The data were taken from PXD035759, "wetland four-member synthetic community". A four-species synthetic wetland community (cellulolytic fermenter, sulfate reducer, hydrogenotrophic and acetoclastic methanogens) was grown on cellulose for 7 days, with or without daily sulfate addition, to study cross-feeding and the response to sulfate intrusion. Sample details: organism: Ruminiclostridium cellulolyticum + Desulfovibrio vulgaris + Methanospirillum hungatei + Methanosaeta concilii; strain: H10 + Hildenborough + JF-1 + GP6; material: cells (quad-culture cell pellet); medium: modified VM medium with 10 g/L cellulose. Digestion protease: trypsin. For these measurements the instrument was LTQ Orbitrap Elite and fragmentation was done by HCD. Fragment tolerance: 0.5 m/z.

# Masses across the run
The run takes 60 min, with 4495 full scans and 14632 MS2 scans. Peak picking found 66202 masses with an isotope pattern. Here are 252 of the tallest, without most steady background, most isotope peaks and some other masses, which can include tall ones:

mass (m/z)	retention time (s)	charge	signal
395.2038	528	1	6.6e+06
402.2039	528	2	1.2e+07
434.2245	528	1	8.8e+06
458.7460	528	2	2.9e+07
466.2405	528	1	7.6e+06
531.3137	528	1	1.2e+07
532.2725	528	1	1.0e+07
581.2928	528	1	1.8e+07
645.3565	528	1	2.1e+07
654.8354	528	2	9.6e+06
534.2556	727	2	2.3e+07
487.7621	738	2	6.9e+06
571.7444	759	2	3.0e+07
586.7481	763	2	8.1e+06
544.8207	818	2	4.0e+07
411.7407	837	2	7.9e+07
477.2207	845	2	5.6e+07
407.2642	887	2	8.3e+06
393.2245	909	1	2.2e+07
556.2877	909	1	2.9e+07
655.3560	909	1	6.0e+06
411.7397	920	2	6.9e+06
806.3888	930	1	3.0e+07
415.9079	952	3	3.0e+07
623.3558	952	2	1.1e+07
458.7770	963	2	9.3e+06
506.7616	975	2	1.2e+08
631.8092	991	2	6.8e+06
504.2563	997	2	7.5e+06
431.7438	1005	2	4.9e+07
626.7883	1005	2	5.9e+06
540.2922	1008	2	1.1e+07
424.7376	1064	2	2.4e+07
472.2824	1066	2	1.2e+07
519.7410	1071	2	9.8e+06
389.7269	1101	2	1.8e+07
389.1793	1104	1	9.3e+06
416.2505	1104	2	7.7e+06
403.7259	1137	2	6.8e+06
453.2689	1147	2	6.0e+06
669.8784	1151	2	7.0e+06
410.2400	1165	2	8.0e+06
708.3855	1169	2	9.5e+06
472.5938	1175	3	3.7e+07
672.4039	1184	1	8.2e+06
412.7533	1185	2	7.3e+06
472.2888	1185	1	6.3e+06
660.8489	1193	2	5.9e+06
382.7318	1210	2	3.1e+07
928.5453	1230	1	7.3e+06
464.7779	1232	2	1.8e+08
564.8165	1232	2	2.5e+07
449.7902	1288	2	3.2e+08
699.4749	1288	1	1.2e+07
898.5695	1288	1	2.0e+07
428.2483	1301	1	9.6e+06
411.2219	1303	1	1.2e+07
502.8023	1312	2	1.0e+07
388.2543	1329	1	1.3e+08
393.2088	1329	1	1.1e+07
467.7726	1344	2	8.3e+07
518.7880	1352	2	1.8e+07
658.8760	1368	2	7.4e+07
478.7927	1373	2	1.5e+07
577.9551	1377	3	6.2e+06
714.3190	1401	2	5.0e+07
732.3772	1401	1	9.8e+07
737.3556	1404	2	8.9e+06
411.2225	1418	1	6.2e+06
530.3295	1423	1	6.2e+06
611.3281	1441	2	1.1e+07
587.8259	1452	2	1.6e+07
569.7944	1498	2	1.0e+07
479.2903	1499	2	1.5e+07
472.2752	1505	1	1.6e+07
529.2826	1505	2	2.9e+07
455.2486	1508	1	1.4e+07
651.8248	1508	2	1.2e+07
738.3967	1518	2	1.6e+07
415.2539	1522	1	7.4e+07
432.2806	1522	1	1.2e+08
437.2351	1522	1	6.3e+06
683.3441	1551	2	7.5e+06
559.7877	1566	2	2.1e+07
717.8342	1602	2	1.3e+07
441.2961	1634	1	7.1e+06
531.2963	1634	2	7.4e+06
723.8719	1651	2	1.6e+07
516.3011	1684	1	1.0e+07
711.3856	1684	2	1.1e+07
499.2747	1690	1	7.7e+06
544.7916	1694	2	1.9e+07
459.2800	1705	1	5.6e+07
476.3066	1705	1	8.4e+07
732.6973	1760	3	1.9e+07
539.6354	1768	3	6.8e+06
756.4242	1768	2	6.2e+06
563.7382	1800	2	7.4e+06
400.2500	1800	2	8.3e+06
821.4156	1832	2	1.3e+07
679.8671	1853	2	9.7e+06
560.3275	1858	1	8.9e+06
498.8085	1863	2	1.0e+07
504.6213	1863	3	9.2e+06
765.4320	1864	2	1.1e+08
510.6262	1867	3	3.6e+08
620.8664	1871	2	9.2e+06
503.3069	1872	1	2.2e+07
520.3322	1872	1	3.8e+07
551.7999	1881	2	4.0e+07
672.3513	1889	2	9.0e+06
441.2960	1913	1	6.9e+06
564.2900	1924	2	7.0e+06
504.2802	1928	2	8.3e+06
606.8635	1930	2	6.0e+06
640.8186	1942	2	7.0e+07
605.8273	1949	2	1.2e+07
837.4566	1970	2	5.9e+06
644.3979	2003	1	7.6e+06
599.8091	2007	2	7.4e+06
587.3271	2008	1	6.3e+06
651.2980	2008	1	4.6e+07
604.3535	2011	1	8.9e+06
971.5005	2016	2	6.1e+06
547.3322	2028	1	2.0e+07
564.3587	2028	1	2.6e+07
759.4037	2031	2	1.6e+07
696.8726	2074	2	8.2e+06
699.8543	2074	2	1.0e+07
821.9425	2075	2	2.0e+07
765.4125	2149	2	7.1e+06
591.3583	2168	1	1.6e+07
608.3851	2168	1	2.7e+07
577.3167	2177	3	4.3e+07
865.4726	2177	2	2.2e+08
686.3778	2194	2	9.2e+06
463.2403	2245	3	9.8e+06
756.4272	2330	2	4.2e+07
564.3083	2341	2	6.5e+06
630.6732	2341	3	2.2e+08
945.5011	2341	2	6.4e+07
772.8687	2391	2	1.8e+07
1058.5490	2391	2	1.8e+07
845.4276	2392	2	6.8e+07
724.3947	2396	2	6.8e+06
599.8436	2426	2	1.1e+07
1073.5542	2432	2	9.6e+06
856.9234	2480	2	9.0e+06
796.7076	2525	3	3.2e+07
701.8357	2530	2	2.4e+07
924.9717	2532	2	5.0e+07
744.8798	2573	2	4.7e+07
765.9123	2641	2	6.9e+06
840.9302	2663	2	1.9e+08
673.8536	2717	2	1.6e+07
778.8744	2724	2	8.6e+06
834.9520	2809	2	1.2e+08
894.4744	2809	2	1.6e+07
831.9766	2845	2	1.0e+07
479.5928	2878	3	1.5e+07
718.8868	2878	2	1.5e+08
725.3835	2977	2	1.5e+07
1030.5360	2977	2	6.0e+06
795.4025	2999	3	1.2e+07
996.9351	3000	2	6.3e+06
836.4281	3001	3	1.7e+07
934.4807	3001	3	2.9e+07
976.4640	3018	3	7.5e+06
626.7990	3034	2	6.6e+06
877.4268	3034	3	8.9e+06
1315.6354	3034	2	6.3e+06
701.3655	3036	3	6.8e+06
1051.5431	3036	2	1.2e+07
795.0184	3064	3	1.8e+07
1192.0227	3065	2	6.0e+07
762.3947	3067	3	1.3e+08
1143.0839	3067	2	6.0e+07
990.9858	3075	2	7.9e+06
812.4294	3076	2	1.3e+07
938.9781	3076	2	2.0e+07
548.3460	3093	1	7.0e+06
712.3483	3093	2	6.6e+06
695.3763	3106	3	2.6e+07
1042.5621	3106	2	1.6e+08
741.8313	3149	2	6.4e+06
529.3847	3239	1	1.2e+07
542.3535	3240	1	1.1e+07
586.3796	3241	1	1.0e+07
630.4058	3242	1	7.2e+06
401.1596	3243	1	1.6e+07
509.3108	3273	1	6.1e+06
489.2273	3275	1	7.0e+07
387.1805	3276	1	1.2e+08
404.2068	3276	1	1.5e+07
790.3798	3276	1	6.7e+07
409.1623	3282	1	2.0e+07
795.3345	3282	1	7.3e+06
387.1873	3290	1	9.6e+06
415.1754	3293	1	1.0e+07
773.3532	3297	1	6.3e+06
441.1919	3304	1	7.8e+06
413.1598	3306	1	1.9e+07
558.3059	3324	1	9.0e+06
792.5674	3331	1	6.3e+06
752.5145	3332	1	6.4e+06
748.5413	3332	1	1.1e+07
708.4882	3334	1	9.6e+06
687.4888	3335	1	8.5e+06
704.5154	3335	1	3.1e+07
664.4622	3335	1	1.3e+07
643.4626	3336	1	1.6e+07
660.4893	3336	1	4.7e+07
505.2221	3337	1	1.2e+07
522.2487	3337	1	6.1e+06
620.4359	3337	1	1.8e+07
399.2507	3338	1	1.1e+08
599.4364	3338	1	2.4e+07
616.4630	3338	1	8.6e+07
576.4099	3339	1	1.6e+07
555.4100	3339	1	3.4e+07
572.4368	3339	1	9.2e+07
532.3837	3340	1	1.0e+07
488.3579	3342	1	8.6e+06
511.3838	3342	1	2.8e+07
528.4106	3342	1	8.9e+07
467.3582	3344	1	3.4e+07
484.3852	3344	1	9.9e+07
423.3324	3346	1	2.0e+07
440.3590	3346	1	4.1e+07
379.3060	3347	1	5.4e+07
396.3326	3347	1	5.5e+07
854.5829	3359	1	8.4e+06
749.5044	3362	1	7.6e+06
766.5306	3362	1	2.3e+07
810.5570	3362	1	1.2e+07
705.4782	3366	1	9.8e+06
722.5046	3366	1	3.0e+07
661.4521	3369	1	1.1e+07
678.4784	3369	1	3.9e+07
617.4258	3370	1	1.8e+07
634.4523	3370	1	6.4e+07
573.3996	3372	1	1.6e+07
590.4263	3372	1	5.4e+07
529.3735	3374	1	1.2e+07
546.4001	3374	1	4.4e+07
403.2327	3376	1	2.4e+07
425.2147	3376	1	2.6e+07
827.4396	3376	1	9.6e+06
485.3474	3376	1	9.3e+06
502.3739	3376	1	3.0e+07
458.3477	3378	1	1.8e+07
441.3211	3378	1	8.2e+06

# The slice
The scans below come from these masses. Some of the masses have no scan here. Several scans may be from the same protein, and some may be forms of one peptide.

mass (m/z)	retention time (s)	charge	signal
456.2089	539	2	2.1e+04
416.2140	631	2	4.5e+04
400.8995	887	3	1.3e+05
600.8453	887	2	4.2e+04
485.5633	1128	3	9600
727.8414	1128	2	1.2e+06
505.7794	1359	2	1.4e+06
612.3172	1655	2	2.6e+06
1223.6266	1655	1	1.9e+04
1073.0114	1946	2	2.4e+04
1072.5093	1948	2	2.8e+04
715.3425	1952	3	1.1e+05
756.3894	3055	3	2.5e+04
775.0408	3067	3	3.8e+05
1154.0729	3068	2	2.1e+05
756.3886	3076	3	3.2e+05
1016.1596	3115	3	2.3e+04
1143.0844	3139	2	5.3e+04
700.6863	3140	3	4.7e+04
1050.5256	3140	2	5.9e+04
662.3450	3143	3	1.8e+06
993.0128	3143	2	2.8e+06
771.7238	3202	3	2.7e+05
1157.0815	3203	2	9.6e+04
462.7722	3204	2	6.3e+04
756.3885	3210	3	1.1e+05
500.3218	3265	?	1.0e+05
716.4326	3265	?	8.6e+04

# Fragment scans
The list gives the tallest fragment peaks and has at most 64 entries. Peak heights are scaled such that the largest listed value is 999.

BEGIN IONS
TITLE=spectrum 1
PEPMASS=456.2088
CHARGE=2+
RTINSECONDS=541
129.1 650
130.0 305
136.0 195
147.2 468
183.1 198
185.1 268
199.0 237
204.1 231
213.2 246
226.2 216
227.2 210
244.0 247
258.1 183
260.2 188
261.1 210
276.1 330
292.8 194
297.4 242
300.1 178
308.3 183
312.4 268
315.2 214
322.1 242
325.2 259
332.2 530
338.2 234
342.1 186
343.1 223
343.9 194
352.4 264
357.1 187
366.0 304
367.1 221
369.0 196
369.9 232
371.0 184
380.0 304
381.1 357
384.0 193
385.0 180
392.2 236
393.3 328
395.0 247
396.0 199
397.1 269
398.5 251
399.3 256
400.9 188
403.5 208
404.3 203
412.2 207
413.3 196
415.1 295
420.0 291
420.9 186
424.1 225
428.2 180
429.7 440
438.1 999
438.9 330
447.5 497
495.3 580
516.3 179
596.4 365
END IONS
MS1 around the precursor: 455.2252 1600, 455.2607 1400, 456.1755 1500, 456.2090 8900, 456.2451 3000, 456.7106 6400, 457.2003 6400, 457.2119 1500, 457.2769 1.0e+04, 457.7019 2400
Fragment matches: 147.2 -> y1 +K | 261.1 -> y2 +N | 332.2 -> y3 +A | 495.3 -> y4 +Y | 596.4 -> y5 +T | 129.1 -> y1-H2O | 447.5 -> precursor-H2O++ | 136.0 -> imm Y
Proposed peptide: EDATYANK (confident)

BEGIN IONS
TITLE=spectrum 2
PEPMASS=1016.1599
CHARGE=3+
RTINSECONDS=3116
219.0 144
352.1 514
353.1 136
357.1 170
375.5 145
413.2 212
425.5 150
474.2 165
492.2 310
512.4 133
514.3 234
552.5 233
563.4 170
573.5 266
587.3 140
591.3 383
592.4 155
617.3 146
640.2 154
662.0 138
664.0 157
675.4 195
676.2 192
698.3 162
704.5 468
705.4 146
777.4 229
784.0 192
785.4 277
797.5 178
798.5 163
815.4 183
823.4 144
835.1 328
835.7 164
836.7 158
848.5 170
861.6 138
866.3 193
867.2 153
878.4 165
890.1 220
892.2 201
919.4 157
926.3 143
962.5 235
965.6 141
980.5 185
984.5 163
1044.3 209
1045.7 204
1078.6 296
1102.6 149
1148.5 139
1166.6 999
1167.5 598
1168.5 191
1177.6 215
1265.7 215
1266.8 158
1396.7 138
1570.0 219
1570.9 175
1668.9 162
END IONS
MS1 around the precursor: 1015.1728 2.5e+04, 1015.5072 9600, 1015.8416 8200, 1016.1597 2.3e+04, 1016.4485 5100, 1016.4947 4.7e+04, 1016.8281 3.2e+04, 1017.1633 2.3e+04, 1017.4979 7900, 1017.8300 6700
Fragment matches: 352.1 -> y3 +M[+15.9949]AD | 552.5 -> y5 +TV | 1166.6 -> y11 | 1265.7 -> y12 +V | 492.2 -> b5 | 591.3 -> b6 +V | 704.5 -> b7 +I | 1570.0 -> b16 | 785.4 -> b16++ | 1668.9 -> b17 +V | 835.1 -> b17++ | 1148.5 -> y11-H2O | 474.2 -> b5-H2O | 1177.6 -> b12-H2O | 563.4 -> a6 | 353.1 -> y3 isotope | 592.4 -> b6 isotope | 705.4 -> b7 isotope | 1167.5 -> y11 isotope | 1266.8 -> y12 isotope | 1570.9 -> b16 isotope
Proposed peptide: SYLGAVISTSSETASDVIVPTVDTTTVM[+15.9949]AD (fairly confident)

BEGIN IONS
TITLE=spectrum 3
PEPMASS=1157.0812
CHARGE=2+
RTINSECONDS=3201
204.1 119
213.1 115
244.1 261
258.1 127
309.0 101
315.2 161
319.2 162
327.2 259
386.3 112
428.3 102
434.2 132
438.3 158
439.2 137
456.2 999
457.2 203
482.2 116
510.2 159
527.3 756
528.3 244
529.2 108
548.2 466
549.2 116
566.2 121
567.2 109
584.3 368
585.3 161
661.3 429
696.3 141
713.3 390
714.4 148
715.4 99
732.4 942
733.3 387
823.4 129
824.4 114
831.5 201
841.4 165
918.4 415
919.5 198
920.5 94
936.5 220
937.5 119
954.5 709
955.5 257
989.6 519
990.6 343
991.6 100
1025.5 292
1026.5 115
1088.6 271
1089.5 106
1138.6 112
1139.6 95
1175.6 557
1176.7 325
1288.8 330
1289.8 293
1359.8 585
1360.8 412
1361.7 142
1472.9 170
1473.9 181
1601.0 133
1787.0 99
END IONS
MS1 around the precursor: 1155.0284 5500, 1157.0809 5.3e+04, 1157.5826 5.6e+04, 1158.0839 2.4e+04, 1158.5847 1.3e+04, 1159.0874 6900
Fragment matches: 204.1 -> y2 +GK | 319.2 -> y3 +D | 434.2 -> y4 +D | 548.2 -> y5 +N | 661.3 -> y6 +L | 732.4 -> y7 +A | 831.5 -> y8 +V | 918.4 -> y9 +S | 989.6 -> y10 +A | 1088.6 -> y11 +V | 1175.6 -> y12 +S | 1288.8 -> y13 +L | 1359.8 -> y14 +A | 1472.9 -> y15 +I | 1601.0 -> y16 +Q | 1787.0 -> y18 +GE | 213.1 -> b2 +[+27.9949]-LA | 327.2 -> b3 +N | 456.2 -> b4 +E | 527.3 -> b5 +A | 584.3 -> b6 +G | 713.3 -> b7 +E | 841.4 -> b8 +Q | 954.5 -> b9 +I | 1025.5 -> b10 +A | 1138.6 -> b11 +L | 438.3 -> b4-H2O | 510.2 -> b5-NH3 | 566.2 -> b6-H2O | 696.3 -> b7-NH3 | 823.4 -> b8-H2O | 936.5 -> b9-H2O | 428.3 -> a4 | 457.2 -> b4 isotope | 528.3 -> b5 isotope | 549.2 -> y5 isotope | 585.3 -> b6 isotope | 733.3 -> y7 isotope | 919.5 -> y9 isotope | 955.5 -> b9 isotope | 990.6 -> y10 isotope | 1026.5 -> b10 isotope | 1089.5 -> y11 isotope | 1139.6 -> b11 isotope | 1176.7 -> y12 isotope | 1289.8 -> y13 isotope | 1360.8 -> y14 isotope | 1473.9 -> y15 isotope
Proposed peptide: [+27.9949]-LANEAGEQIALSVASVALNDDGK (doubtful)

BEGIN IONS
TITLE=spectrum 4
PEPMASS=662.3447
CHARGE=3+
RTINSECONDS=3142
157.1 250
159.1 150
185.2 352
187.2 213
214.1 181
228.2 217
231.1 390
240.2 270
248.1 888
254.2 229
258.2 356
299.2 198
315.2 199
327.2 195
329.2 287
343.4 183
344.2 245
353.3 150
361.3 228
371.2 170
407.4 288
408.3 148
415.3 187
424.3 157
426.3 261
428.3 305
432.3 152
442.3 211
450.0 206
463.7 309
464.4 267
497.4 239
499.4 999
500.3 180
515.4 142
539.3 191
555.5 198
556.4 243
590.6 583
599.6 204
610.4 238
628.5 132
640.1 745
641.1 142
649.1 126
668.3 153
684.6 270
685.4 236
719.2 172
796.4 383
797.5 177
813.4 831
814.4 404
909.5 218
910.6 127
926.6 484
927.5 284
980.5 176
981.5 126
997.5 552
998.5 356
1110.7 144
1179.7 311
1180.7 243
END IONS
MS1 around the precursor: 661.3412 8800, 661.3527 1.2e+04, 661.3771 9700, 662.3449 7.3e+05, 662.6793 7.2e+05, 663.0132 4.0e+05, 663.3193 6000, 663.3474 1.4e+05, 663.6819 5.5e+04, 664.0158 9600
Fragment matches: 248.1 -> y2 +ND | 361.3 -> y3 +L | 432.3 -> y4 +A | 185.2 -> b2 +LA | 299.2 -> b3 +N | 428.3 -> b4 +E | 813.4 -> b8 | 997.5 -> b10 +IA | 1110.7 -> b11 +L | 599.6 -> b12++ +S | 649.1 -> b13++ +V | 684.6 -> b14++ +A | 231.1 -> y2-NH3 | 344.2 -> y3-NH3 | 415.3 -> y4-NH3 | 539.3 -> b6-NH3 | 668.3 -> b7-NH3 | 796.4 -> b8-NH3 | 909.5 -> b9-NH3 | 1179.7 -> b12-H2O | 590.6 -> b12-H2O++ | 640.1 -> b13-H2O++ | 719.2 -> b15-H2O++ | 157.1 -> a2 | 499.4 -> b10++ or b5 | 926.6 -> b9 or b19++ | 797.5 -> b8-NH3 isotope | 814.4 -> b8 isotope | 910.6 -> b9-NH3 isotope | 998.5 -> b10 isotope | 1180.7 -> b12-H2O isotope
Proposed peptide: LANEAGEQIALSVASVALND (confident)

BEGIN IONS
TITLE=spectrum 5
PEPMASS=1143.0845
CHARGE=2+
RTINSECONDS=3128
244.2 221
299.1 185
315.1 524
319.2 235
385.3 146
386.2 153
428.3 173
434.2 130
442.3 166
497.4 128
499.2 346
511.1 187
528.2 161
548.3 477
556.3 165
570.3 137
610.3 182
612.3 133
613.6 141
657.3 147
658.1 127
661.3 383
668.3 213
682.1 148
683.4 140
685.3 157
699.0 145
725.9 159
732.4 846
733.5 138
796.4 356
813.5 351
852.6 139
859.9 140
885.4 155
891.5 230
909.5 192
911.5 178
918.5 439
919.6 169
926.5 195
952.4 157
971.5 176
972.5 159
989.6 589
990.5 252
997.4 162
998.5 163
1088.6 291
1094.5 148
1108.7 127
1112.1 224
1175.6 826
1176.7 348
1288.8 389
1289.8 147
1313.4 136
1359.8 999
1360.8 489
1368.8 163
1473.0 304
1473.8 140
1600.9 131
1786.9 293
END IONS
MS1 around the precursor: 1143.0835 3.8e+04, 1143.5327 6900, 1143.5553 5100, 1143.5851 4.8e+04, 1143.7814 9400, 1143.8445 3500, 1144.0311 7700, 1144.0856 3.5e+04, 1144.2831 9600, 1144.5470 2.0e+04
Against scan 4, this peptide measures about 300.14 Da heavier. Recurring here: scan 4's b3, b4, b8 and b10. Shifted by that mass: that scan's y2 to 548.3 (y5 here), y3 to 661.3 (y6 here), y4 to 732.4 (y7 here).
Fragment matches: 319.2 -> y3 +DGK | 434.2 -> y4 +D | 548.3 -> y5 +N | 661.3 -> y6 +L | 732.4 -> y7 +A | 918.5 -> y9 +SV | 989.6 -> y10 +A | 1088.6 -> y11 +V | 1175.6 -> y12 +S | 1288.8 -> y13 +L | 1359.8 -> y14 +A | 1473.0 -> y15 +I | 1600.9 -> y16 +Q | 1786.9 -> y18 +GE | 299.1 -> b3 +LAN | 428.3 -> b4 +E | 499.2 -> b5 +A | 556.3 -> b6 +G | 685.3 -> b7 +E | 813.5 -> b8 +Q | 926.5 -> b9 +I | 997.4 -> b10 +A | 971.5 -> y10-H2O | 668.3 -> b7-NH3 | 796.4 -> b8-NH3 | 909.5 -> b9-NH3 | 733.5 -> y7 isotope | 919.6 -> y9 isotope | 990.5 -> y10 isotope | 1176.7 -> y12 isotope | 1289.8 -> y13 isotope | 1360.8 -> y14 isotope | 1473.8 -> y15 isotope
Proposed peptide: LANEAGEQIALSVASVALNDDGK (confident)

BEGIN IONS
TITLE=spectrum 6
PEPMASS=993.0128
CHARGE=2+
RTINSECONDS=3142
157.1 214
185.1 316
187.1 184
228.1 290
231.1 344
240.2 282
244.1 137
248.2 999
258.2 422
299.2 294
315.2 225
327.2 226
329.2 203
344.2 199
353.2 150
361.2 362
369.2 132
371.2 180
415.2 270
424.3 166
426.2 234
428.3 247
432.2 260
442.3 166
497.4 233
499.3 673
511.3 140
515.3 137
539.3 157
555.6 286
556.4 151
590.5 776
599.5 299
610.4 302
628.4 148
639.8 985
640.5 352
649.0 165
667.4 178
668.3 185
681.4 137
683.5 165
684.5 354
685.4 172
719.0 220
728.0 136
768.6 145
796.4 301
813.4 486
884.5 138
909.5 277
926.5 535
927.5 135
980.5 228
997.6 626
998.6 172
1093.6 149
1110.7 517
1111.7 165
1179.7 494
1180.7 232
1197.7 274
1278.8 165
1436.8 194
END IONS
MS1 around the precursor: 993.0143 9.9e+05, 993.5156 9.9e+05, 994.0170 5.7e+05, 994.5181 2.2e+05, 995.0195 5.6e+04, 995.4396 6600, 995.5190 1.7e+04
Same neutral mass as scan 4, in a different charge state and at about the same time. Recurring here: scan 4's b3, b4, b8, b10, b11, y2, y3 and y4.
Fragment matches: 248.2 -> y2 +ND | 361.2 -> y3 +L | 432.2 -> y4 +A | 185.1 -> b2 +LA | 299.2 -> b3 +N | 428.3 -> b4 +E | 499.3 -> b5 +A | 685.4 -> b7 +GE | 813.4 -> b8 +Q | 926.5 -> b9 +I | 997.6 -> b10 +A | 1110.7 -> b11 +L | 1197.7 -> b12 +S | 231.1 -> y2-NH3 | 344.2 -> y3-NH3 | 415.2 -> y4-NH3 | 539.3 -> b6-NH3 | 667.4 -> b7-H2O | 668.3 -> b7-NH3 | 796.4 -> b8-NH3 | 909.5 -> b9-NH3 | 980.5 -> b10-NH3 | 1093.6 -> b11-NH3 | 1179.7 -> b12-H2O | 1278.8 -> b13-H2O | 1436.8 -> b15-H2O | 157.1 -> a2 | 927.5 -> b9 isotope | 998.6 -> b10 isotope | 1111.7 -> b11 isotope | 1180.7 -> b12-H2O isotope
Proposed peptide: LANEAGEQIALSVASVALND (confident)

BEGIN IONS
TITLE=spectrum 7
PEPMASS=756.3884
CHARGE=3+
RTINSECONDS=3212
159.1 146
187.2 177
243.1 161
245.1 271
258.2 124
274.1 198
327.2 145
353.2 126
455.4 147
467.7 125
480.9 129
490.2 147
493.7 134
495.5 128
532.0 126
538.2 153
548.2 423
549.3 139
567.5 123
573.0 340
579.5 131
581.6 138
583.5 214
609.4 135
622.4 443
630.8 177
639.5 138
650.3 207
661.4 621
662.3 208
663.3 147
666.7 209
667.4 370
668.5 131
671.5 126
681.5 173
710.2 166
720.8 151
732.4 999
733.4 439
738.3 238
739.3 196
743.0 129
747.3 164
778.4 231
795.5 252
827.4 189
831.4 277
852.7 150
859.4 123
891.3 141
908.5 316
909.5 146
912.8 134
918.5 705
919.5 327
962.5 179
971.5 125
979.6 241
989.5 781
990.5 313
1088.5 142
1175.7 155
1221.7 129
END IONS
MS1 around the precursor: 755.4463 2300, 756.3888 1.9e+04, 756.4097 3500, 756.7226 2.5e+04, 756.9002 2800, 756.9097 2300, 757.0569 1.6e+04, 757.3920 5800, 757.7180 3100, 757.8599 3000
Relative to scan 5, this peptide measures about 18.01 Da lighter. Recurring here: that scan's y5, y6, y7, y9, y10, y11 and y12. Moved by the same mass: scan 5's b6 to 538.2, b7 to 667.4, b8 to 795.5, b9 to 908.5, b10 to 979.6.
Fragment matches: 548.2 -> y5 | 661.4 -> y6 +L | 732.4 -> y7 +A | 831.4 -> y8 +V | 918.5 -> y9 +S | 989.5 -> y10 +A | 495.5 -> y10++ | 1088.5 -> y11 +V | 1175.7 -> y12 +S | 538.2 -> b6 | 667.4 -> b7 +E | 795.5 -> b8 +Q | 908.5 -> b9 +I | 979.6 -> b10 +A | 187.2 -> y2-NH3 | 971.5 -> y10-H2O | 579.5 -> y12-H2O++ | 671.5 -> y14-H2O++ | 650.3 -> b7-NH3 | 778.4 -> b8-NH3 | 962.5 -> b10-NH3 | 549.3 -> y5 isotope | 662.3 -> y6 isotope | 668.5 -> b7 isotope | 733.4 -> y7 isotope | 909.5 -> b9 isotope | 919.5 -> y9 isotope | 990.5 -> y10 isotope
Proposed peptide: LANE[-18.0106]AGEQIALSVASVALNDDGK (tentative); or LANEAGE[-18.0106]QIALSVASVALNDDGK (doubtful)
The fragments leave the site open.

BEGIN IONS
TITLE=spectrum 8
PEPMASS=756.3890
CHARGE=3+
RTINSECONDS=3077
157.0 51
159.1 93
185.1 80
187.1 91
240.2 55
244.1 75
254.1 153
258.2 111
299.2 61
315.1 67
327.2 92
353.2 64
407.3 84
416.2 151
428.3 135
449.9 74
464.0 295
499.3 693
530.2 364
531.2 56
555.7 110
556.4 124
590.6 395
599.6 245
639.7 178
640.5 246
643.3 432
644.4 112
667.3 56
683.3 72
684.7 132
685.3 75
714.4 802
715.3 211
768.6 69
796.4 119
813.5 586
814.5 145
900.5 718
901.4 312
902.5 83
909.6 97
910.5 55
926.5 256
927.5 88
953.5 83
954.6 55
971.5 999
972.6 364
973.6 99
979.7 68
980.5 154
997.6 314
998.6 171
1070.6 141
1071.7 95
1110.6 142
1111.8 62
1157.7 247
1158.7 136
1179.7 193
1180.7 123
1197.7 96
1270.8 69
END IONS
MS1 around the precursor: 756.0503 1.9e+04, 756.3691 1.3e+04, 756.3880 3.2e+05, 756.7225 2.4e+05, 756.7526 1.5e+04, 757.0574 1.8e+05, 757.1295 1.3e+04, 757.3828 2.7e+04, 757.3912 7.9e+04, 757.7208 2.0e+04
Fragment matches: 416.2 -> y4 | 530.2 -> y5 +N | 643.3 -> y6 +L | 714.4 -> y7 +A | 900.5 -> y9 +SV | 971.5 -> y10 +A | 1070.6 -> y11 +V | 1157.7 -> y12 +S | 1270.8 -> y13 +L | 185.1 -> b2 +LA | 299.2 -> b3 +N | 428.3 -> b4 +E | 499.3 -> b5 +A | 685.3 -> b7 +GE | 926.5 -> b9 +QI | 464.0 -> b9++ | 997.6 -> b10 +A | 1110.6 -> b11 +L | 1197.7 -> b12 +S | 599.6 -> b12++ | 684.7 -> b14++ +VA | 187.1 -> y2-NH3 | 953.5 -> y10-H2O | 667.3 -> b7-H2O | 909.6 -> b9-NH3 | 980.5 -> b10-NH3 | 1179.7 -> b12-H2O | 590.6 -> b12-H2O++ | 768.6 -> b16-H2O++ | 407.3 -> y8++ or b8++ | 796.4 -> b8-NH3 or y8-NH3 | 813.5 -> y8 or b8 | 531.2 -> y5 isotope | 644.4 -> y6 isotope | 715.3 -> y7 isotope | 901.4 -> y9 isotope | 910.5 -> b9-NH3 isotope | 927.5 -> b9 isotope | 972.6 -> y10 isotope | 998.6 -> b10 isotope | 1071.7 -> y11 isotope | 1111.8 -> b11 isotope | 1158.7 -> y12 isotope | 1180.7 -> b12-H2O isotope
Proposed peptide: LANEAGEQIALSVASVALNDD[-18.0106]GK (tentative); or LANEAGEQIALSVASVALND[-18.0106]DGK (tentative)
The fragments leave the site open.

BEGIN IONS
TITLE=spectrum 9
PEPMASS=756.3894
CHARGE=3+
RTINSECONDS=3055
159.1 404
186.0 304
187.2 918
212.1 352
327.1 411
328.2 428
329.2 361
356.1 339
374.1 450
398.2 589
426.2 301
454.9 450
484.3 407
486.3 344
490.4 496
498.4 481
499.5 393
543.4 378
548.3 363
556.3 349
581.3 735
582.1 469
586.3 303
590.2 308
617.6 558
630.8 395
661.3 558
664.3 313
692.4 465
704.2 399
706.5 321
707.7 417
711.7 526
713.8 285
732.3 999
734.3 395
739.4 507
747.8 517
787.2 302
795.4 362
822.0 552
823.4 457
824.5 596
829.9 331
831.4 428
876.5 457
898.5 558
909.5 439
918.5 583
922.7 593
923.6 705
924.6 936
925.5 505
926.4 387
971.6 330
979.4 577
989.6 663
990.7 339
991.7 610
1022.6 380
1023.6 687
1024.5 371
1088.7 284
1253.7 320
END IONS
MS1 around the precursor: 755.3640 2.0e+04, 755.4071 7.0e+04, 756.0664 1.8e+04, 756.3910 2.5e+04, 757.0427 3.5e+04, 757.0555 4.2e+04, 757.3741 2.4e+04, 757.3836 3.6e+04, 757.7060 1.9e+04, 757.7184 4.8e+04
Compared with scan 5, this peptide measures about 18.01 Da lighter. The peaks in common include scan 5's b6, y5, y6, y7, y9, y10 and y11. Moved by the same mass: that scan's b8 to 795.4, b10 to 979.4.
Fragment matches: 548.3 -> y5 | 661.3 -> y6 +L | 732.3 -> y7 +A | 831.4 -> y8 +V | 918.5 -> y9 +S | 989.6 -> y10 +A | 1088.7 -> y11 +V | 556.3 -> b6 | 795.4 -> b8 +E[-18.0106]Q | 979.4 -> b10 +IA | 990.7 -> y10 isotope
Proposed peptide: LANEAGE[-18.0106]QIALSVASVALNDDGK (leaning); or LANE[-18.0106]AGEQIALSVASVALNDDGK (doubtful); or LANEAGEQIALS[-18.0106]VASVALNDDGK (doubtful)
The fragments leave the site open.

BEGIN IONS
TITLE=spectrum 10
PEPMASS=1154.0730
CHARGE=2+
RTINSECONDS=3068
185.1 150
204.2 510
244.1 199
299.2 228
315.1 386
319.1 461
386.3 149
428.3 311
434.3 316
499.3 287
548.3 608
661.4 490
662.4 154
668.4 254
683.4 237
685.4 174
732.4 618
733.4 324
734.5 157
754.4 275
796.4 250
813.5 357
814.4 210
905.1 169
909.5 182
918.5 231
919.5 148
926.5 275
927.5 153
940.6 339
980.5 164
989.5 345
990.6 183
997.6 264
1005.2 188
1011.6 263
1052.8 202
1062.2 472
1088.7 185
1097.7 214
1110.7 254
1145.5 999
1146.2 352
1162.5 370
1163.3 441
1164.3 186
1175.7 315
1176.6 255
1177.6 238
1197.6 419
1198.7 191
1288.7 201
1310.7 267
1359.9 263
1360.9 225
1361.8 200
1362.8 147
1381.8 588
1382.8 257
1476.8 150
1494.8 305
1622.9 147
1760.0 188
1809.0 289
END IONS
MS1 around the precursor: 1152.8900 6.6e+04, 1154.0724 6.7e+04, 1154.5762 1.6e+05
Fragment matches: nothing assigned
Proposed peptide: unidentified

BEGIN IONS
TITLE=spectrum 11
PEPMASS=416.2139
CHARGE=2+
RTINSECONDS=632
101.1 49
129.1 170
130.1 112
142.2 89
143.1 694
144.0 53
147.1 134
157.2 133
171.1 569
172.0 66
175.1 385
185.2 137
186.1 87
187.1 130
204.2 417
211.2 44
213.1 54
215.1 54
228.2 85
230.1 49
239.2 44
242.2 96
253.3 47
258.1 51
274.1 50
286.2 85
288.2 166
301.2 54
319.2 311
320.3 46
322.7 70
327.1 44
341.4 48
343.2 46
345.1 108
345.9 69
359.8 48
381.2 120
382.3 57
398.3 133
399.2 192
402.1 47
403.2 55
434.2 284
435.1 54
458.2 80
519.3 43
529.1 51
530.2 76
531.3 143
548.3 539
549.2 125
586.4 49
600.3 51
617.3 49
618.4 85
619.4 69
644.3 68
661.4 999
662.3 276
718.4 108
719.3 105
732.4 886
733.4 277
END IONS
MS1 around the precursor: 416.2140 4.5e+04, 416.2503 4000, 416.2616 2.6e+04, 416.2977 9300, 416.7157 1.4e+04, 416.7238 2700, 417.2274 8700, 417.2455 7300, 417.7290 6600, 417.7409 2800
Relative to scan 5, this peptide measures about 1453.74 Da lighter. Recurring here: scan 5's y3, y4, y5, y6 and y7. Moved by the same mass: scan 5's y16 to 147.1 (y1 here).
Fragment matches: 147.1 -> y1 +K | 204.2 -> y2 +G | 319.2 -> y3 +D | 434.2 -> y4 +D | 548.3 -> y5 +N | 661.4 -> y6 +L | 732.4 -> y7 +A | 171.1 -> b2 +VA | 398.3 -> b4 +LN | 129.1 -> y1-H2O | 187.1 -> y2-NH3 | 301.2 -> y3-H2O | 530.2 -> y5-H2O | 644.3 -> y6-NH3 | 381.2 -> b4-NH3 | 143.1 -> a2 | 600.3 -> a6 | 435.1 -> y4 isotope | 549.2 -> y5 isotope | 662.3 -> y6 isotope | 733.4 -> y7 isotope
Proposed peptide: VALNDDGK (confident)

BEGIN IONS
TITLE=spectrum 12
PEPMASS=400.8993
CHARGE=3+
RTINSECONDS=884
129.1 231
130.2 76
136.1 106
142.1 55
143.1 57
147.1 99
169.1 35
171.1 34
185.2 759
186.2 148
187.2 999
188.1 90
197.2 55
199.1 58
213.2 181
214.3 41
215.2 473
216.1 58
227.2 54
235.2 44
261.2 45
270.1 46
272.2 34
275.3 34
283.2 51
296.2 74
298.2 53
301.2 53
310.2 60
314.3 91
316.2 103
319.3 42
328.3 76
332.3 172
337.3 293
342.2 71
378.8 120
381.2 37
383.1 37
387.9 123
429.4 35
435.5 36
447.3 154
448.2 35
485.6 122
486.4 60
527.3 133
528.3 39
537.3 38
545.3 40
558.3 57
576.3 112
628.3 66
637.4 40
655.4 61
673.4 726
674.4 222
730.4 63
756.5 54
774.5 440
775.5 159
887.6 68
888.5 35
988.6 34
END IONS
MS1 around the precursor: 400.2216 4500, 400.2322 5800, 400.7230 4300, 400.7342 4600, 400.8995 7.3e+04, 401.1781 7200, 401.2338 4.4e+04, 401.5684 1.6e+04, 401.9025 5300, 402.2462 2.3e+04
Fragment matches: 147.1 -> y1 +K | 275.3 -> y2 +K | 332.3 -> y3 +G | 447.3 -> y4 +D | 576.3 -> y5 +E | 673.4 -> y6 +P | 337.3 -> y6++ | 774.5 -> y7 +T | 387.9 -> y7++ | 887.6 -> y8 +L | 988.6 -> y9 +T | 213.2 -> b2 +VI | 314.3 -> b3 +T | 129.1 -> y1-H2O | 558.3 -> y5-H2O | 655.4 -> y6-H2O | 756.5 -> y7-H2O | 378.8 -> y7-H2O++ | 296.2 -> b3-H2O | 185.2 -> a2 | 187.2 -> y5-H2O+++ or y5-NH3+++ | 448.2 -> y4 isotope | 674.4 -> y6 isotope | 775.5 -> y7 isotope | 888.5 -> y8 isotope
Proposed peptide: VITLTPEDGKK (confident)

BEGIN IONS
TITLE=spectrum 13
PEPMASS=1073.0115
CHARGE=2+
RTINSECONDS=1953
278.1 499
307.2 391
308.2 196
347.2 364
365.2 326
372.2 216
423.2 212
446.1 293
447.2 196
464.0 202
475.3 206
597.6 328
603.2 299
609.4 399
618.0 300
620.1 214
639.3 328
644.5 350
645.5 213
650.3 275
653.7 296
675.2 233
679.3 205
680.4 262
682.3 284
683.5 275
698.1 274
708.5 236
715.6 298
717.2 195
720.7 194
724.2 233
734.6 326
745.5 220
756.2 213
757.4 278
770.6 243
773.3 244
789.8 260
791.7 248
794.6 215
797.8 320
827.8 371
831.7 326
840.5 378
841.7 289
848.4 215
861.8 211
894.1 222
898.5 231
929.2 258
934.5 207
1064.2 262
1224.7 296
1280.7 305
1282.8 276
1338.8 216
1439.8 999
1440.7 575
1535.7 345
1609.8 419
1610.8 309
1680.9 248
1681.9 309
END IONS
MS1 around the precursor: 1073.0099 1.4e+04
Fragment matches: 423.2 -> y3 +FEK | 609.4 -> y5 +AD | 708.5 -> y6 +V | 1338.8 -> y12 | 1439.8 -> y13 +T | 720.7 -> y13++ | 1609.8 -> y15 +GI | 1680.9 -> y16 +A | 278.1 -> b2 +YN | 365.2 -> b3 +S | 1535.7 -> b15 | 347.2 -> b3-H2O | 446.1 -> b4-H2O | 1440.7 -> y13 isotope | 1610.8 -> y15 isotope | 1681.9 -> y16 isotope
Proposed peptide: YNSVAGITDESGNKVADFEK at M+1 (confident)

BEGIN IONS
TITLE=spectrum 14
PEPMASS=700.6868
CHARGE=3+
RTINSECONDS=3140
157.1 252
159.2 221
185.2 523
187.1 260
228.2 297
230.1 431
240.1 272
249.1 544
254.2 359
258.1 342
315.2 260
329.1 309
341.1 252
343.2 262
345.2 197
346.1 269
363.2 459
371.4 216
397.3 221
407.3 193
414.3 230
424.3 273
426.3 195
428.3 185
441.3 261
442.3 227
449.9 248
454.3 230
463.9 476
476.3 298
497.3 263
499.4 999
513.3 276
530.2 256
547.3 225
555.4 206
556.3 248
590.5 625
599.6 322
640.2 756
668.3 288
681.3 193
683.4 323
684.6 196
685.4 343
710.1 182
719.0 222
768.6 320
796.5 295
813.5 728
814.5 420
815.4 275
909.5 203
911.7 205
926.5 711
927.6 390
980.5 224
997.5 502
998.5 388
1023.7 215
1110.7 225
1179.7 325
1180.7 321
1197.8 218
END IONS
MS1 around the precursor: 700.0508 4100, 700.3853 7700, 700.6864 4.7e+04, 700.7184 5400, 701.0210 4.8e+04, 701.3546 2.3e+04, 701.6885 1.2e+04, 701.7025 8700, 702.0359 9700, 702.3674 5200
Relative to scan 4, the neutral mass is about 115.03 Da heavier. Shared peaks include that scan's b2, b4, b8, b10, b11 and b12++. Shifted by that mass: that scan's y2 to 363.2 (y3 here), y3 to 476.3 (y4 here), y4 to 547.3 (y5 here).
Fragment matches: 249.1 -> y2 +DD | 363.2 -> y3 +N | 476.3 -> y4 +L | 547.3 -> y5 +A | 185.2 -> b2 +LA | 428.3 -> b4 +NE | 556.3 -> b6 +AG | 685.4 -> b7 +E | 813.5 -> b8 +Q | 407.3 -> b8++ | 926.5 -> b9 +I | 997.5 -> b10 +A | 499.4 -> b10++ | 1110.7 -> b11 +L | 599.6 -> b12++ +S | 345.2 -> y3-H2O | 346.1 -> y3-NH3 | 530.2 -> y5-NH3 | 668.3 -> b7-NH3 | 796.5 -> b8-NH3 | 909.5 -> b9-NH3 | 980.5 -> b10-NH3 | 1179.7 -> b12-H2O | 590.5 -> b12-H2O++ | 719.0 -> b15-H2O++ | 768.6 -> b16-H2O++ | 814.5 -> b8 isotope | 927.6 -> b9 isotope | 998.5 -> b10 isotope
Proposed peptide: LANEAGEQIALSVASVALNDD (confident)

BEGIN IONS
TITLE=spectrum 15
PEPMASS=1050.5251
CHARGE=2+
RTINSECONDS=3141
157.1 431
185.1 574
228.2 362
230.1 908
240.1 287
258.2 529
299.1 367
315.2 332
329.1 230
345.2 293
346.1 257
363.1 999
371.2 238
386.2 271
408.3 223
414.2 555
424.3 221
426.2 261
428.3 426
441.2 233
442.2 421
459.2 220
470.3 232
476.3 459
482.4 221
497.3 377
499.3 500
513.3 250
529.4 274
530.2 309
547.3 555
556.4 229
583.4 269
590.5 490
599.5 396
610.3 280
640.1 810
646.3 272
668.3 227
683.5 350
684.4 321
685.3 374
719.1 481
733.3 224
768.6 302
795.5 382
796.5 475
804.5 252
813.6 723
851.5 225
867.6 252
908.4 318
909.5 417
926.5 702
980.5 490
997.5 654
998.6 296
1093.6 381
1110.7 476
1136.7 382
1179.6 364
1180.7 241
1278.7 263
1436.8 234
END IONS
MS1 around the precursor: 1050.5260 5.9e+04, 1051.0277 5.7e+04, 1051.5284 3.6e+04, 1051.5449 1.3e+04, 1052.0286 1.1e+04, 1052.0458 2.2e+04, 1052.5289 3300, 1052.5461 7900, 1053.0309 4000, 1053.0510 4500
The same neutral mass as scan 14, at another charge and at about the same time. Recurring here: scan 14's b7, b8, b9, b10, b11, y3, y4 and y5.
Fragment matches: 363.1 -> y3 +NDD | 476.3 -> y4 +L | 547.3 -> y5 +A | 646.3 -> y6 +V | 733.3 -> y7 +S | 804.5 -> y8 +A | 185.1 -> b2 +LA | 299.1 -> b3 +N | 428.3 -> b4 +E | 499.3 -> b5 +A | 556.4 -> b6 +G | 685.3 -> b7 +E | 813.6 -> b8 +Q | 926.5 -> b9 +I | 997.5 -> b10 +A | 1110.7 -> b11 +L | 345.2 -> y3-H2O | 459.2 -> y4-NH3 | 529.4 -> y5-H2O | 482.4 -> b5-NH3 | 668.3 -> b7-NH3 | 795.5 -> b8-H2O | 796.5 -> b8-NH3 | 908.4 -> b9-H2O | 909.5 -> b9-NH3 | 1093.6 -> b11-NH3 | 1179.6 -> b12-H2O | 1278.7 -> b13-H2O | 1436.8 -> b15-H2O | 157.1 -> a2 | 998.6 -> b10 isotope | 1180.7 -> b12-H2O isotope
Proposed peptide: LANEAGEQIALSVASVALNDD (confident)

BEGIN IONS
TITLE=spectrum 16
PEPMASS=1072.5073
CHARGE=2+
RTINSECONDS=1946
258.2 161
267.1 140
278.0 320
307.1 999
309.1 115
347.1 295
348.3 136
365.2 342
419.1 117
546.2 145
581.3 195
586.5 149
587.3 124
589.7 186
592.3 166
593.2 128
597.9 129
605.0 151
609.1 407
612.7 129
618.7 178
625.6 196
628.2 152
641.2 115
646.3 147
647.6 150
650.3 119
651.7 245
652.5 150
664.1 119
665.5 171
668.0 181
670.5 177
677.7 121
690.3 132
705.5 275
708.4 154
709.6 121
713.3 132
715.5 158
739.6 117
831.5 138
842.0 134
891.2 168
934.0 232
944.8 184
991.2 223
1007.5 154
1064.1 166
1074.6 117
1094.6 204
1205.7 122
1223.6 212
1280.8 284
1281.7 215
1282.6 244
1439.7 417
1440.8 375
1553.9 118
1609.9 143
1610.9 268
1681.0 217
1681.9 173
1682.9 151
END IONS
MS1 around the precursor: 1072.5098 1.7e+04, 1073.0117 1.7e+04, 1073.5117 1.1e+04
Fragment matches: 609.1 -> y5 | 708.4 -> y6 +V | 1007.5 -> y9 +GNK | 1094.6 -> y10 +S | 1223.6 -> y11 +E | 1439.7 -> y13 +TD | 1609.9 -> y15 +GI | 1681.0 -> y16 +A | 934.0 -> y18++ +SV | 991.2 -> y19++ +N | 278.0 -> b2 +YN | 365.2 -> b3 +S | 592.3 -> b6 +VAG | 705.5 -> b7 +I | 258.2 -> y2-H2O | 690.3 -> y6-H2O | 1205.7 -> y11-H2O | 347.1 -> b3-H2O | 1440.8 -> y13 isotope | 1681.9 -> y16 isotope
Proposed peptide: YNSVAGITDESGNKVADFEK (confident)

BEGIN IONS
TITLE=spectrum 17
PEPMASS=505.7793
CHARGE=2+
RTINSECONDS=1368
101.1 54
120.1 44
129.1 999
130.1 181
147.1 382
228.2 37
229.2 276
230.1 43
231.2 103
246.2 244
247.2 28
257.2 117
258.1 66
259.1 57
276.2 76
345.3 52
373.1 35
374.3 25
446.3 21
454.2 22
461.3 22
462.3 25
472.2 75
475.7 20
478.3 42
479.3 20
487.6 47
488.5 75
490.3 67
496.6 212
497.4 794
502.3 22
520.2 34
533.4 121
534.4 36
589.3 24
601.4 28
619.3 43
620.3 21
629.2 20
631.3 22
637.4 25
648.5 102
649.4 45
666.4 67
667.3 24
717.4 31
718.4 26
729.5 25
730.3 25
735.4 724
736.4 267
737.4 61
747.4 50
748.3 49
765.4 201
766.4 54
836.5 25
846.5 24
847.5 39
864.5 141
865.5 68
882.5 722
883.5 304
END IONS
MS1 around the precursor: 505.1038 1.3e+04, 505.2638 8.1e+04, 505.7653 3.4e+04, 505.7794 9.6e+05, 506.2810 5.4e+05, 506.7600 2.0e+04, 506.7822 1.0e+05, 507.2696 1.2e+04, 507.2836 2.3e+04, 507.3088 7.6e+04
Fragment matches: 147.1 -> y1 +K | 246.2 -> y2 +V | 446.3 -> y4 +TV | 533.4 -> y5 +S | 648.5 -> y6 +D | 735.4 -> y7 +S | 882.5 -> y8 +F | 276.2 -> b2 +KF | 478.3 -> b4 +SD | 666.4 -> b6 +ST | 765.4 -> b7 +V | 864.5 -> b8 +V | 129.1 -> y1-H2O | 228.2 -> y2-H2O | 229.2 -> y2-NH3 | 717.4 -> y7-H2O | 461.3 -> b4-NH3 | 747.4 -> b7-H2O | 846.5 -> b8-H2O | 847.5 -> b8-NH3 | 101.1 -> a1 | 836.5 -> a8 | 496.6 -> precursor-H2O++ | 120.1 -> imm F | 534.4 -> y5 isotope | 667.3 -> b6 isotope | 736.4 -> y7 isotope | 766.4 -> b7 isotope | 883.5 -> y8 isotope
Proposed peptide: KFSDSTVVK (confident)

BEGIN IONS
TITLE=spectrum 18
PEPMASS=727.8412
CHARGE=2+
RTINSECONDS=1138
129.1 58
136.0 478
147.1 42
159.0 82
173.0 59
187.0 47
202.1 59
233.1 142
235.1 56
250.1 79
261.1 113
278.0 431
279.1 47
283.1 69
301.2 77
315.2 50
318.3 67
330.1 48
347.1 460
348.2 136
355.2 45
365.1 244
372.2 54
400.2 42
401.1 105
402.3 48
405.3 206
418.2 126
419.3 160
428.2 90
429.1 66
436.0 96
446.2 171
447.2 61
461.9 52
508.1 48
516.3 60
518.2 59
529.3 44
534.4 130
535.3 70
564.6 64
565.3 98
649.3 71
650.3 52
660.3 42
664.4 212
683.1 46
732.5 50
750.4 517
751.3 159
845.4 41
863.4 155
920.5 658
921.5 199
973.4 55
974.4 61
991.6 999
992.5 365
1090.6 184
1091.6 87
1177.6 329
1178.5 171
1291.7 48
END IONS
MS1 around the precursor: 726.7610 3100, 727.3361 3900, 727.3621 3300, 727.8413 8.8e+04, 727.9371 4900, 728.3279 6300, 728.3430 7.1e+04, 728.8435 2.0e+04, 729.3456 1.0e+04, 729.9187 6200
Compared with scan 16, the neutral mass is about 689.33 Da lighter. The peaks in common include that scan's b2 and b3. Shifted by that mass: that scan's y9 to 318.3 (y3 here), y10 to 405.3 (y4 here), y11 to 534.4 (y5 here), y13 to 750.4 (y7 here), y15 to 920.5 (y9 here).
Fragment matches: 147.1 -> y1 +K | 318.3 -> y3 +GN | 405.3 -> y4 +S | 534.4 -> y5 +E | 649.3 -> y6 +D | 750.4 -> y7 +T | 863.4 -> y8 +I | 920.5 -> y9 +G | 991.6 -> y10 +A | 1090.6 -> y11 +V | 1177.6 -> y12 +S | 278.0 -> b2 +YN | 365.1 -> b3 +S | 535.3 -> b5 +VA | 921.5 -> b9 | 129.1 -> y1-H2O | 301.2 -> y3-NH3 | 516.3 -> y5-H2O | 845.4 -> y8-H2O | 973.4 -> y10-H2O | 974.4 -> y10-NH3 | 261.1 -> b2-NH3 | 347.1 -> b3-H2O | 446.2 -> b4-H2O | 518.2 -> b5-NH3 | 250.1 -> a2 | 751.3 -> y7 isotope | 992.5 -> y10 isotope | 1091.6 -> y11 isotope | 1178.5 -> y12 isotope
Proposed peptide: YNSVAGITDESGNK (confident)

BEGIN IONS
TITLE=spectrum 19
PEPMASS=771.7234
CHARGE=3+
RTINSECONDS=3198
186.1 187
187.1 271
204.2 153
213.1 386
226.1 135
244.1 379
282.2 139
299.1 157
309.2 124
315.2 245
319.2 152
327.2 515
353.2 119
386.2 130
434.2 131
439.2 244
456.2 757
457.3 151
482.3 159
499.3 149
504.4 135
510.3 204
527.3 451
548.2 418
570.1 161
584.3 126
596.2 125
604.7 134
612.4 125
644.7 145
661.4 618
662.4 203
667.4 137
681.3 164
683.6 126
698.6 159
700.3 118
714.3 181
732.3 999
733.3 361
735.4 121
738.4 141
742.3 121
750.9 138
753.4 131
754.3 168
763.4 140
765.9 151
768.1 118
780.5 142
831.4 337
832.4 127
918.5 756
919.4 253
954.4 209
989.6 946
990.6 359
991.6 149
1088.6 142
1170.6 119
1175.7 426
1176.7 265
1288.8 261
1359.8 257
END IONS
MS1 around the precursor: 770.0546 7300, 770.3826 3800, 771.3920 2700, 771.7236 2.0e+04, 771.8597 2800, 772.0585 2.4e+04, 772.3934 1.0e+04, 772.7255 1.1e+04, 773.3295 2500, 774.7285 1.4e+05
Relative to scan 5, this peptide measures about 27.99 Da heavier. Shared peaks include scan 5's y6, y7, y9, y10, y11, y12, y13 and y14. Shifted by that mass: scan 5's b3 to 327.2, b4 to 456.2, b5 to 527.3, b6 to 584.3, b9 to 954.4.
Fragment matches: 204.2 -> y2 +GK | 319.2 -> y3 +D | 434.2 -> y4 +D | 548.2 -> y5 +N | 661.4 -> y6 +L | 732.3 -> y7 +A | 831.4 -> y8 +V | 918.5 -> y9 +S | 989.6 -> y10 +A | 1088.6 -> y11 +V | 1175.7 -> y12 +S | 1288.8 -> y13 +L | 644.7 -> y13++ | 1359.8 -> y14 +A | 213.1 -> b2 +[+27.9949]-LA | 327.2 -> b3 +N | 456.2 -> b4 +E | 527.3 -> b5 +A | 584.3 -> b6 +G | 954.4 -> b9 +EQI | 570.1 -> b11++ +AL | 698.6 -> b14++ +SVA | 742.3 -> b15++ +S | 186.1 -> y2-H2O | 187.1 -> y2-NH3 | 714.3 -> y7-H2O | 309.2 -> b3-H2O | 439.2 -> b4-NH3 | 510.3 -> b5-NH3 | 299.1 -> a3 | 499.3 -> a5 | 765.9 -> precursor-H2O+++ | 457.3 -> b4 isotope | 662.4 -> y6 isotope | 733.3 -> y7 isotope | 832.4 -> y8 isotope | 919.4 -> y9 isotope | 990.6 -> y10 isotope | 1176.7 -> y12 isotope
Proposed peptide: [+27.9949]-LANEAGEQIALSVASVALNDDGK (fairly confident)

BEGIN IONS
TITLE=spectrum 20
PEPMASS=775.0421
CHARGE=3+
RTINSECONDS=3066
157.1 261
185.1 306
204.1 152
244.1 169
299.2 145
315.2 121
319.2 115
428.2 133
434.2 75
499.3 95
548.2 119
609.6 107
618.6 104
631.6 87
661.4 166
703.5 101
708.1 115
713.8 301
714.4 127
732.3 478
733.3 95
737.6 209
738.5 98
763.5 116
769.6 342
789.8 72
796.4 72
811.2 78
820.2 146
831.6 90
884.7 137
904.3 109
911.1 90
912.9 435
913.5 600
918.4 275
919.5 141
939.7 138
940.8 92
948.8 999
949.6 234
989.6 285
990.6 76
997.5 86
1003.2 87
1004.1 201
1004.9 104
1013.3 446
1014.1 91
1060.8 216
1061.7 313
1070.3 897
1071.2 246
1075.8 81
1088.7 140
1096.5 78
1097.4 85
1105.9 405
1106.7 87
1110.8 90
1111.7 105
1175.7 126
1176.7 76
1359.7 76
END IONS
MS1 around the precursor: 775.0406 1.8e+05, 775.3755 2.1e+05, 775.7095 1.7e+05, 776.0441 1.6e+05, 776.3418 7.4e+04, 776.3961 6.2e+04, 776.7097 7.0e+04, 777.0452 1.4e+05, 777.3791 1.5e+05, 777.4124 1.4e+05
Relative to scan 5, this peptide measures about 37.95 Da heavier. Recurring here: that scan's y4, y5, y6, y7, y9, y10, y12 and y14.
Fragment matches: 204.1 -> y2 +GK | 319.2 -> y3 +D | 434.2 -> y4 +D | 548.2 -> y5 +N | 661.4 -> y6 +L | 732.3 -> y7 +A | 918.4 -> y9 +SV | 989.6 -> y10 +A | 1175.7 -> y12 +SV | 1359.7 -> y14 +AL | 884.7 -> y17++ +E[+37.9469]QI | 912.9 -> y18++ +G | 948.8 -> y19++ +A | 1013.3 -> y20++ +E | 1070.3 -> y21++ +N | 1105.9 -> y22++ +A | 185.1 -> b2 +LA | 299.2 -> b3 +N | 428.2 -> b4 +E | 499.3 -> b5 +A | 618.6 -> b12++ | 703.5 -> b14++ +VA | 796.4 -> b16++ +SV | 1003.2 -> b20++ | 714.4 -> y7-H2O | 1004.1 -> y20-H2O++ | 1096.5 -> y22-H2O++ | 157.1 -> a2 | 733.3 -> y7 isotope | 919.5 -> y9 isotope | 990.6 -> y10 isotope | 1176.7 -> y12 isotope
Proposed peptide: LANEAGEQIALSVASVALNDDGK + a calcium ion in place of two protons (+37.947 Da) (site open) (fairly confident)

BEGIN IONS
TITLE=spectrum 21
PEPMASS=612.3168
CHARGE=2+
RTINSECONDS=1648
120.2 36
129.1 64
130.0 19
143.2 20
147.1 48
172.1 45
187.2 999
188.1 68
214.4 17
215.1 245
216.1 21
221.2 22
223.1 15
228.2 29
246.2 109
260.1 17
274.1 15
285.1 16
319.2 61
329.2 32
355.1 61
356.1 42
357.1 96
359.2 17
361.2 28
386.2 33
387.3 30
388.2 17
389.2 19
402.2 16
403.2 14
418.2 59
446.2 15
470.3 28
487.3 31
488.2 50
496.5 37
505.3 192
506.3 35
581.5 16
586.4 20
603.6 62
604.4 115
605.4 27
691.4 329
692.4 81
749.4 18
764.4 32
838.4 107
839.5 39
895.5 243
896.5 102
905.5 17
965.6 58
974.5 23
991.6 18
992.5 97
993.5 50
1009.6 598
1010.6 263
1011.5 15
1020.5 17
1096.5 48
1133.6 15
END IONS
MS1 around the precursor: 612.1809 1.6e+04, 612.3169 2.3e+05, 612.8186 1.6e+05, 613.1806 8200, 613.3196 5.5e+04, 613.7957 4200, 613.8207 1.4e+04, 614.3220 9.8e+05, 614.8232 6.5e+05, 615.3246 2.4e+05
Fragment matches: 147.1 -> y1 +K | 246.2 -> y2 +V | 361.2 -> y3 +D | 418.2 -> y4 +G | 604.4 -> y6 +VS | 691.4 -> y7 +S | 838.4 -> y8 +F | 895.5 -> y9 +G | 1009.6 -> y10 +N | 215.1 -> b2 +TL | 329.2 -> b3 +N | 386.2 -> b4 +G | 129.1 -> y1-H2O | 228.2 -> y2-H2O | 487.3 -> y5-H2O | 488.2 -> y5-NH3 | 586.4 -> y6-H2O | 991.6 -> y10-H2O | 992.5 -> y10-NH3 | 187.2 -> a2 | 505.3 -> y5 or a5 | 120.2 -> imm F | 605.4 -> y6 isotope | 692.4 -> y7 isotope | 839.5 -> y8 isotope | 896.5 -> y9 isotope | 993.5 -> y10-NH3 isotope | 1010.6 -> y10 isotope
Proposed peptide: TLNGFSVSGDVK (confident)

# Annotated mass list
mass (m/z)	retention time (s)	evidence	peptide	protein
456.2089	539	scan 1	EDATYANK	SLH domain-containing protein (B8I1Q1)
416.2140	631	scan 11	VALNDDGK	SLH domain-containing protein (B8I1Q1)
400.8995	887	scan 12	VITLTPEDGKK	SLH domain-containing protein (B8I1Q1)
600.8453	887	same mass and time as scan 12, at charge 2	VITLTPEDGKK	SLH domain-containing protein (B8I1Q1)
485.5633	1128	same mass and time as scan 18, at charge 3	YNSVAGITDESGNK	SLH domain-containing protein (B8I1Q1)
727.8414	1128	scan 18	YNSVAGITDESGNK	SLH domain-containing protein (B8I1Q1)
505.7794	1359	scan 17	KFSDSTVVK	SLH domain-containing protein (B8I1Q1)
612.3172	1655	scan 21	TLNGFSVSGDVK	SLH domain-containing protein (B8I1Q1)
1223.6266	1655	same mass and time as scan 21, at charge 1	TLNGFSVSGDVK	SLH domain-containing protein (B8I1Q1)
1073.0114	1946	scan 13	YNSVAGITDESGNKVADFEK at M+1	SLH domain-containing protein (B8I1Q1)
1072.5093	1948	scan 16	YNSVAGITDESGNKVADFEK	SLH domain-containing protein (B8I1Q1)
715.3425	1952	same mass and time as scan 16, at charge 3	YNSVAGITDESGNKVADFEK	SLH domain-containing protein (B8I1Q1)
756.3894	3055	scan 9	LANEAGE[-18.0106]QIALSVASVALNDDGK (site uncertain)	SLH domain-containing protein (B8I1Q1)
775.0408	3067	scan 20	LANEAGEQIALSVASVALNDDGK + a calcium ion in place of two protons (+37.947 Da) (site open)	SLH domain-containing protein (B8I1Q1)
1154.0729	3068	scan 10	unknown	-
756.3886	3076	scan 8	LANEAGEQIALSVASVALNDD[-18.0106]GK (site uncertain)	SLH domain-containing protein (B8I1Q1)
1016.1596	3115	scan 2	SYLGAVISTSSETASDVIVPTVDTTTVM[+15.9949]AD	SLH domain-containing protein (B8I1Q1)
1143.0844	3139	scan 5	LANEAGEQIALSVASVALNDDGK	SLH domain-containing protein (B8I1Q1)
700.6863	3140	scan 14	LANEAGEQIALSVASVALNDD	SLH domain-containing protein (B8I1Q1)
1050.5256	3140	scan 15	LANEAGEQIALSVASVALNDD	SLH domain-containing protein (B8I1Q1)
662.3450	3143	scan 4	LANEAGEQIALSVASVALND	SLH domain-containing protein (B8I1Q1)
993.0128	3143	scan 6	LANEAGEQIALSVASVALND	SLH domain-containing protein (B8I1Q1)
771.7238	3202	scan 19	[+27.9949]-LANEAGEQIALSVASVALNDDGK	SLH domain-containing protein (B8I1Q1)
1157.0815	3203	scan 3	[+27.9949]-LANEAGEQIALSVASVALNDDGK (only a guess)	SLH domain-containing protein (B8I1Q1), if the peptide is right
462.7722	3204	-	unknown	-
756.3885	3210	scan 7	LANE[-18.0106]AGEQIALSVASVALNDDGK (site uncertain)	SLH domain-containing protein (B8I1Q1)
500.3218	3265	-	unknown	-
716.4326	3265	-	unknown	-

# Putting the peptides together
- Scans 1, 2, 4, 5, 6, 7, 8, 9, 11, 12, 13, 14, 15, 16, 17, 18, 19, 20 and 21: 11 peptides of SLH domain-containing protein (Ccel_3398, B8I1Q1). These scans cover residues 800-822, 835-842, 862-891, 911-922 and 932-970 of its 974 residues. Scan 3 may belong here too.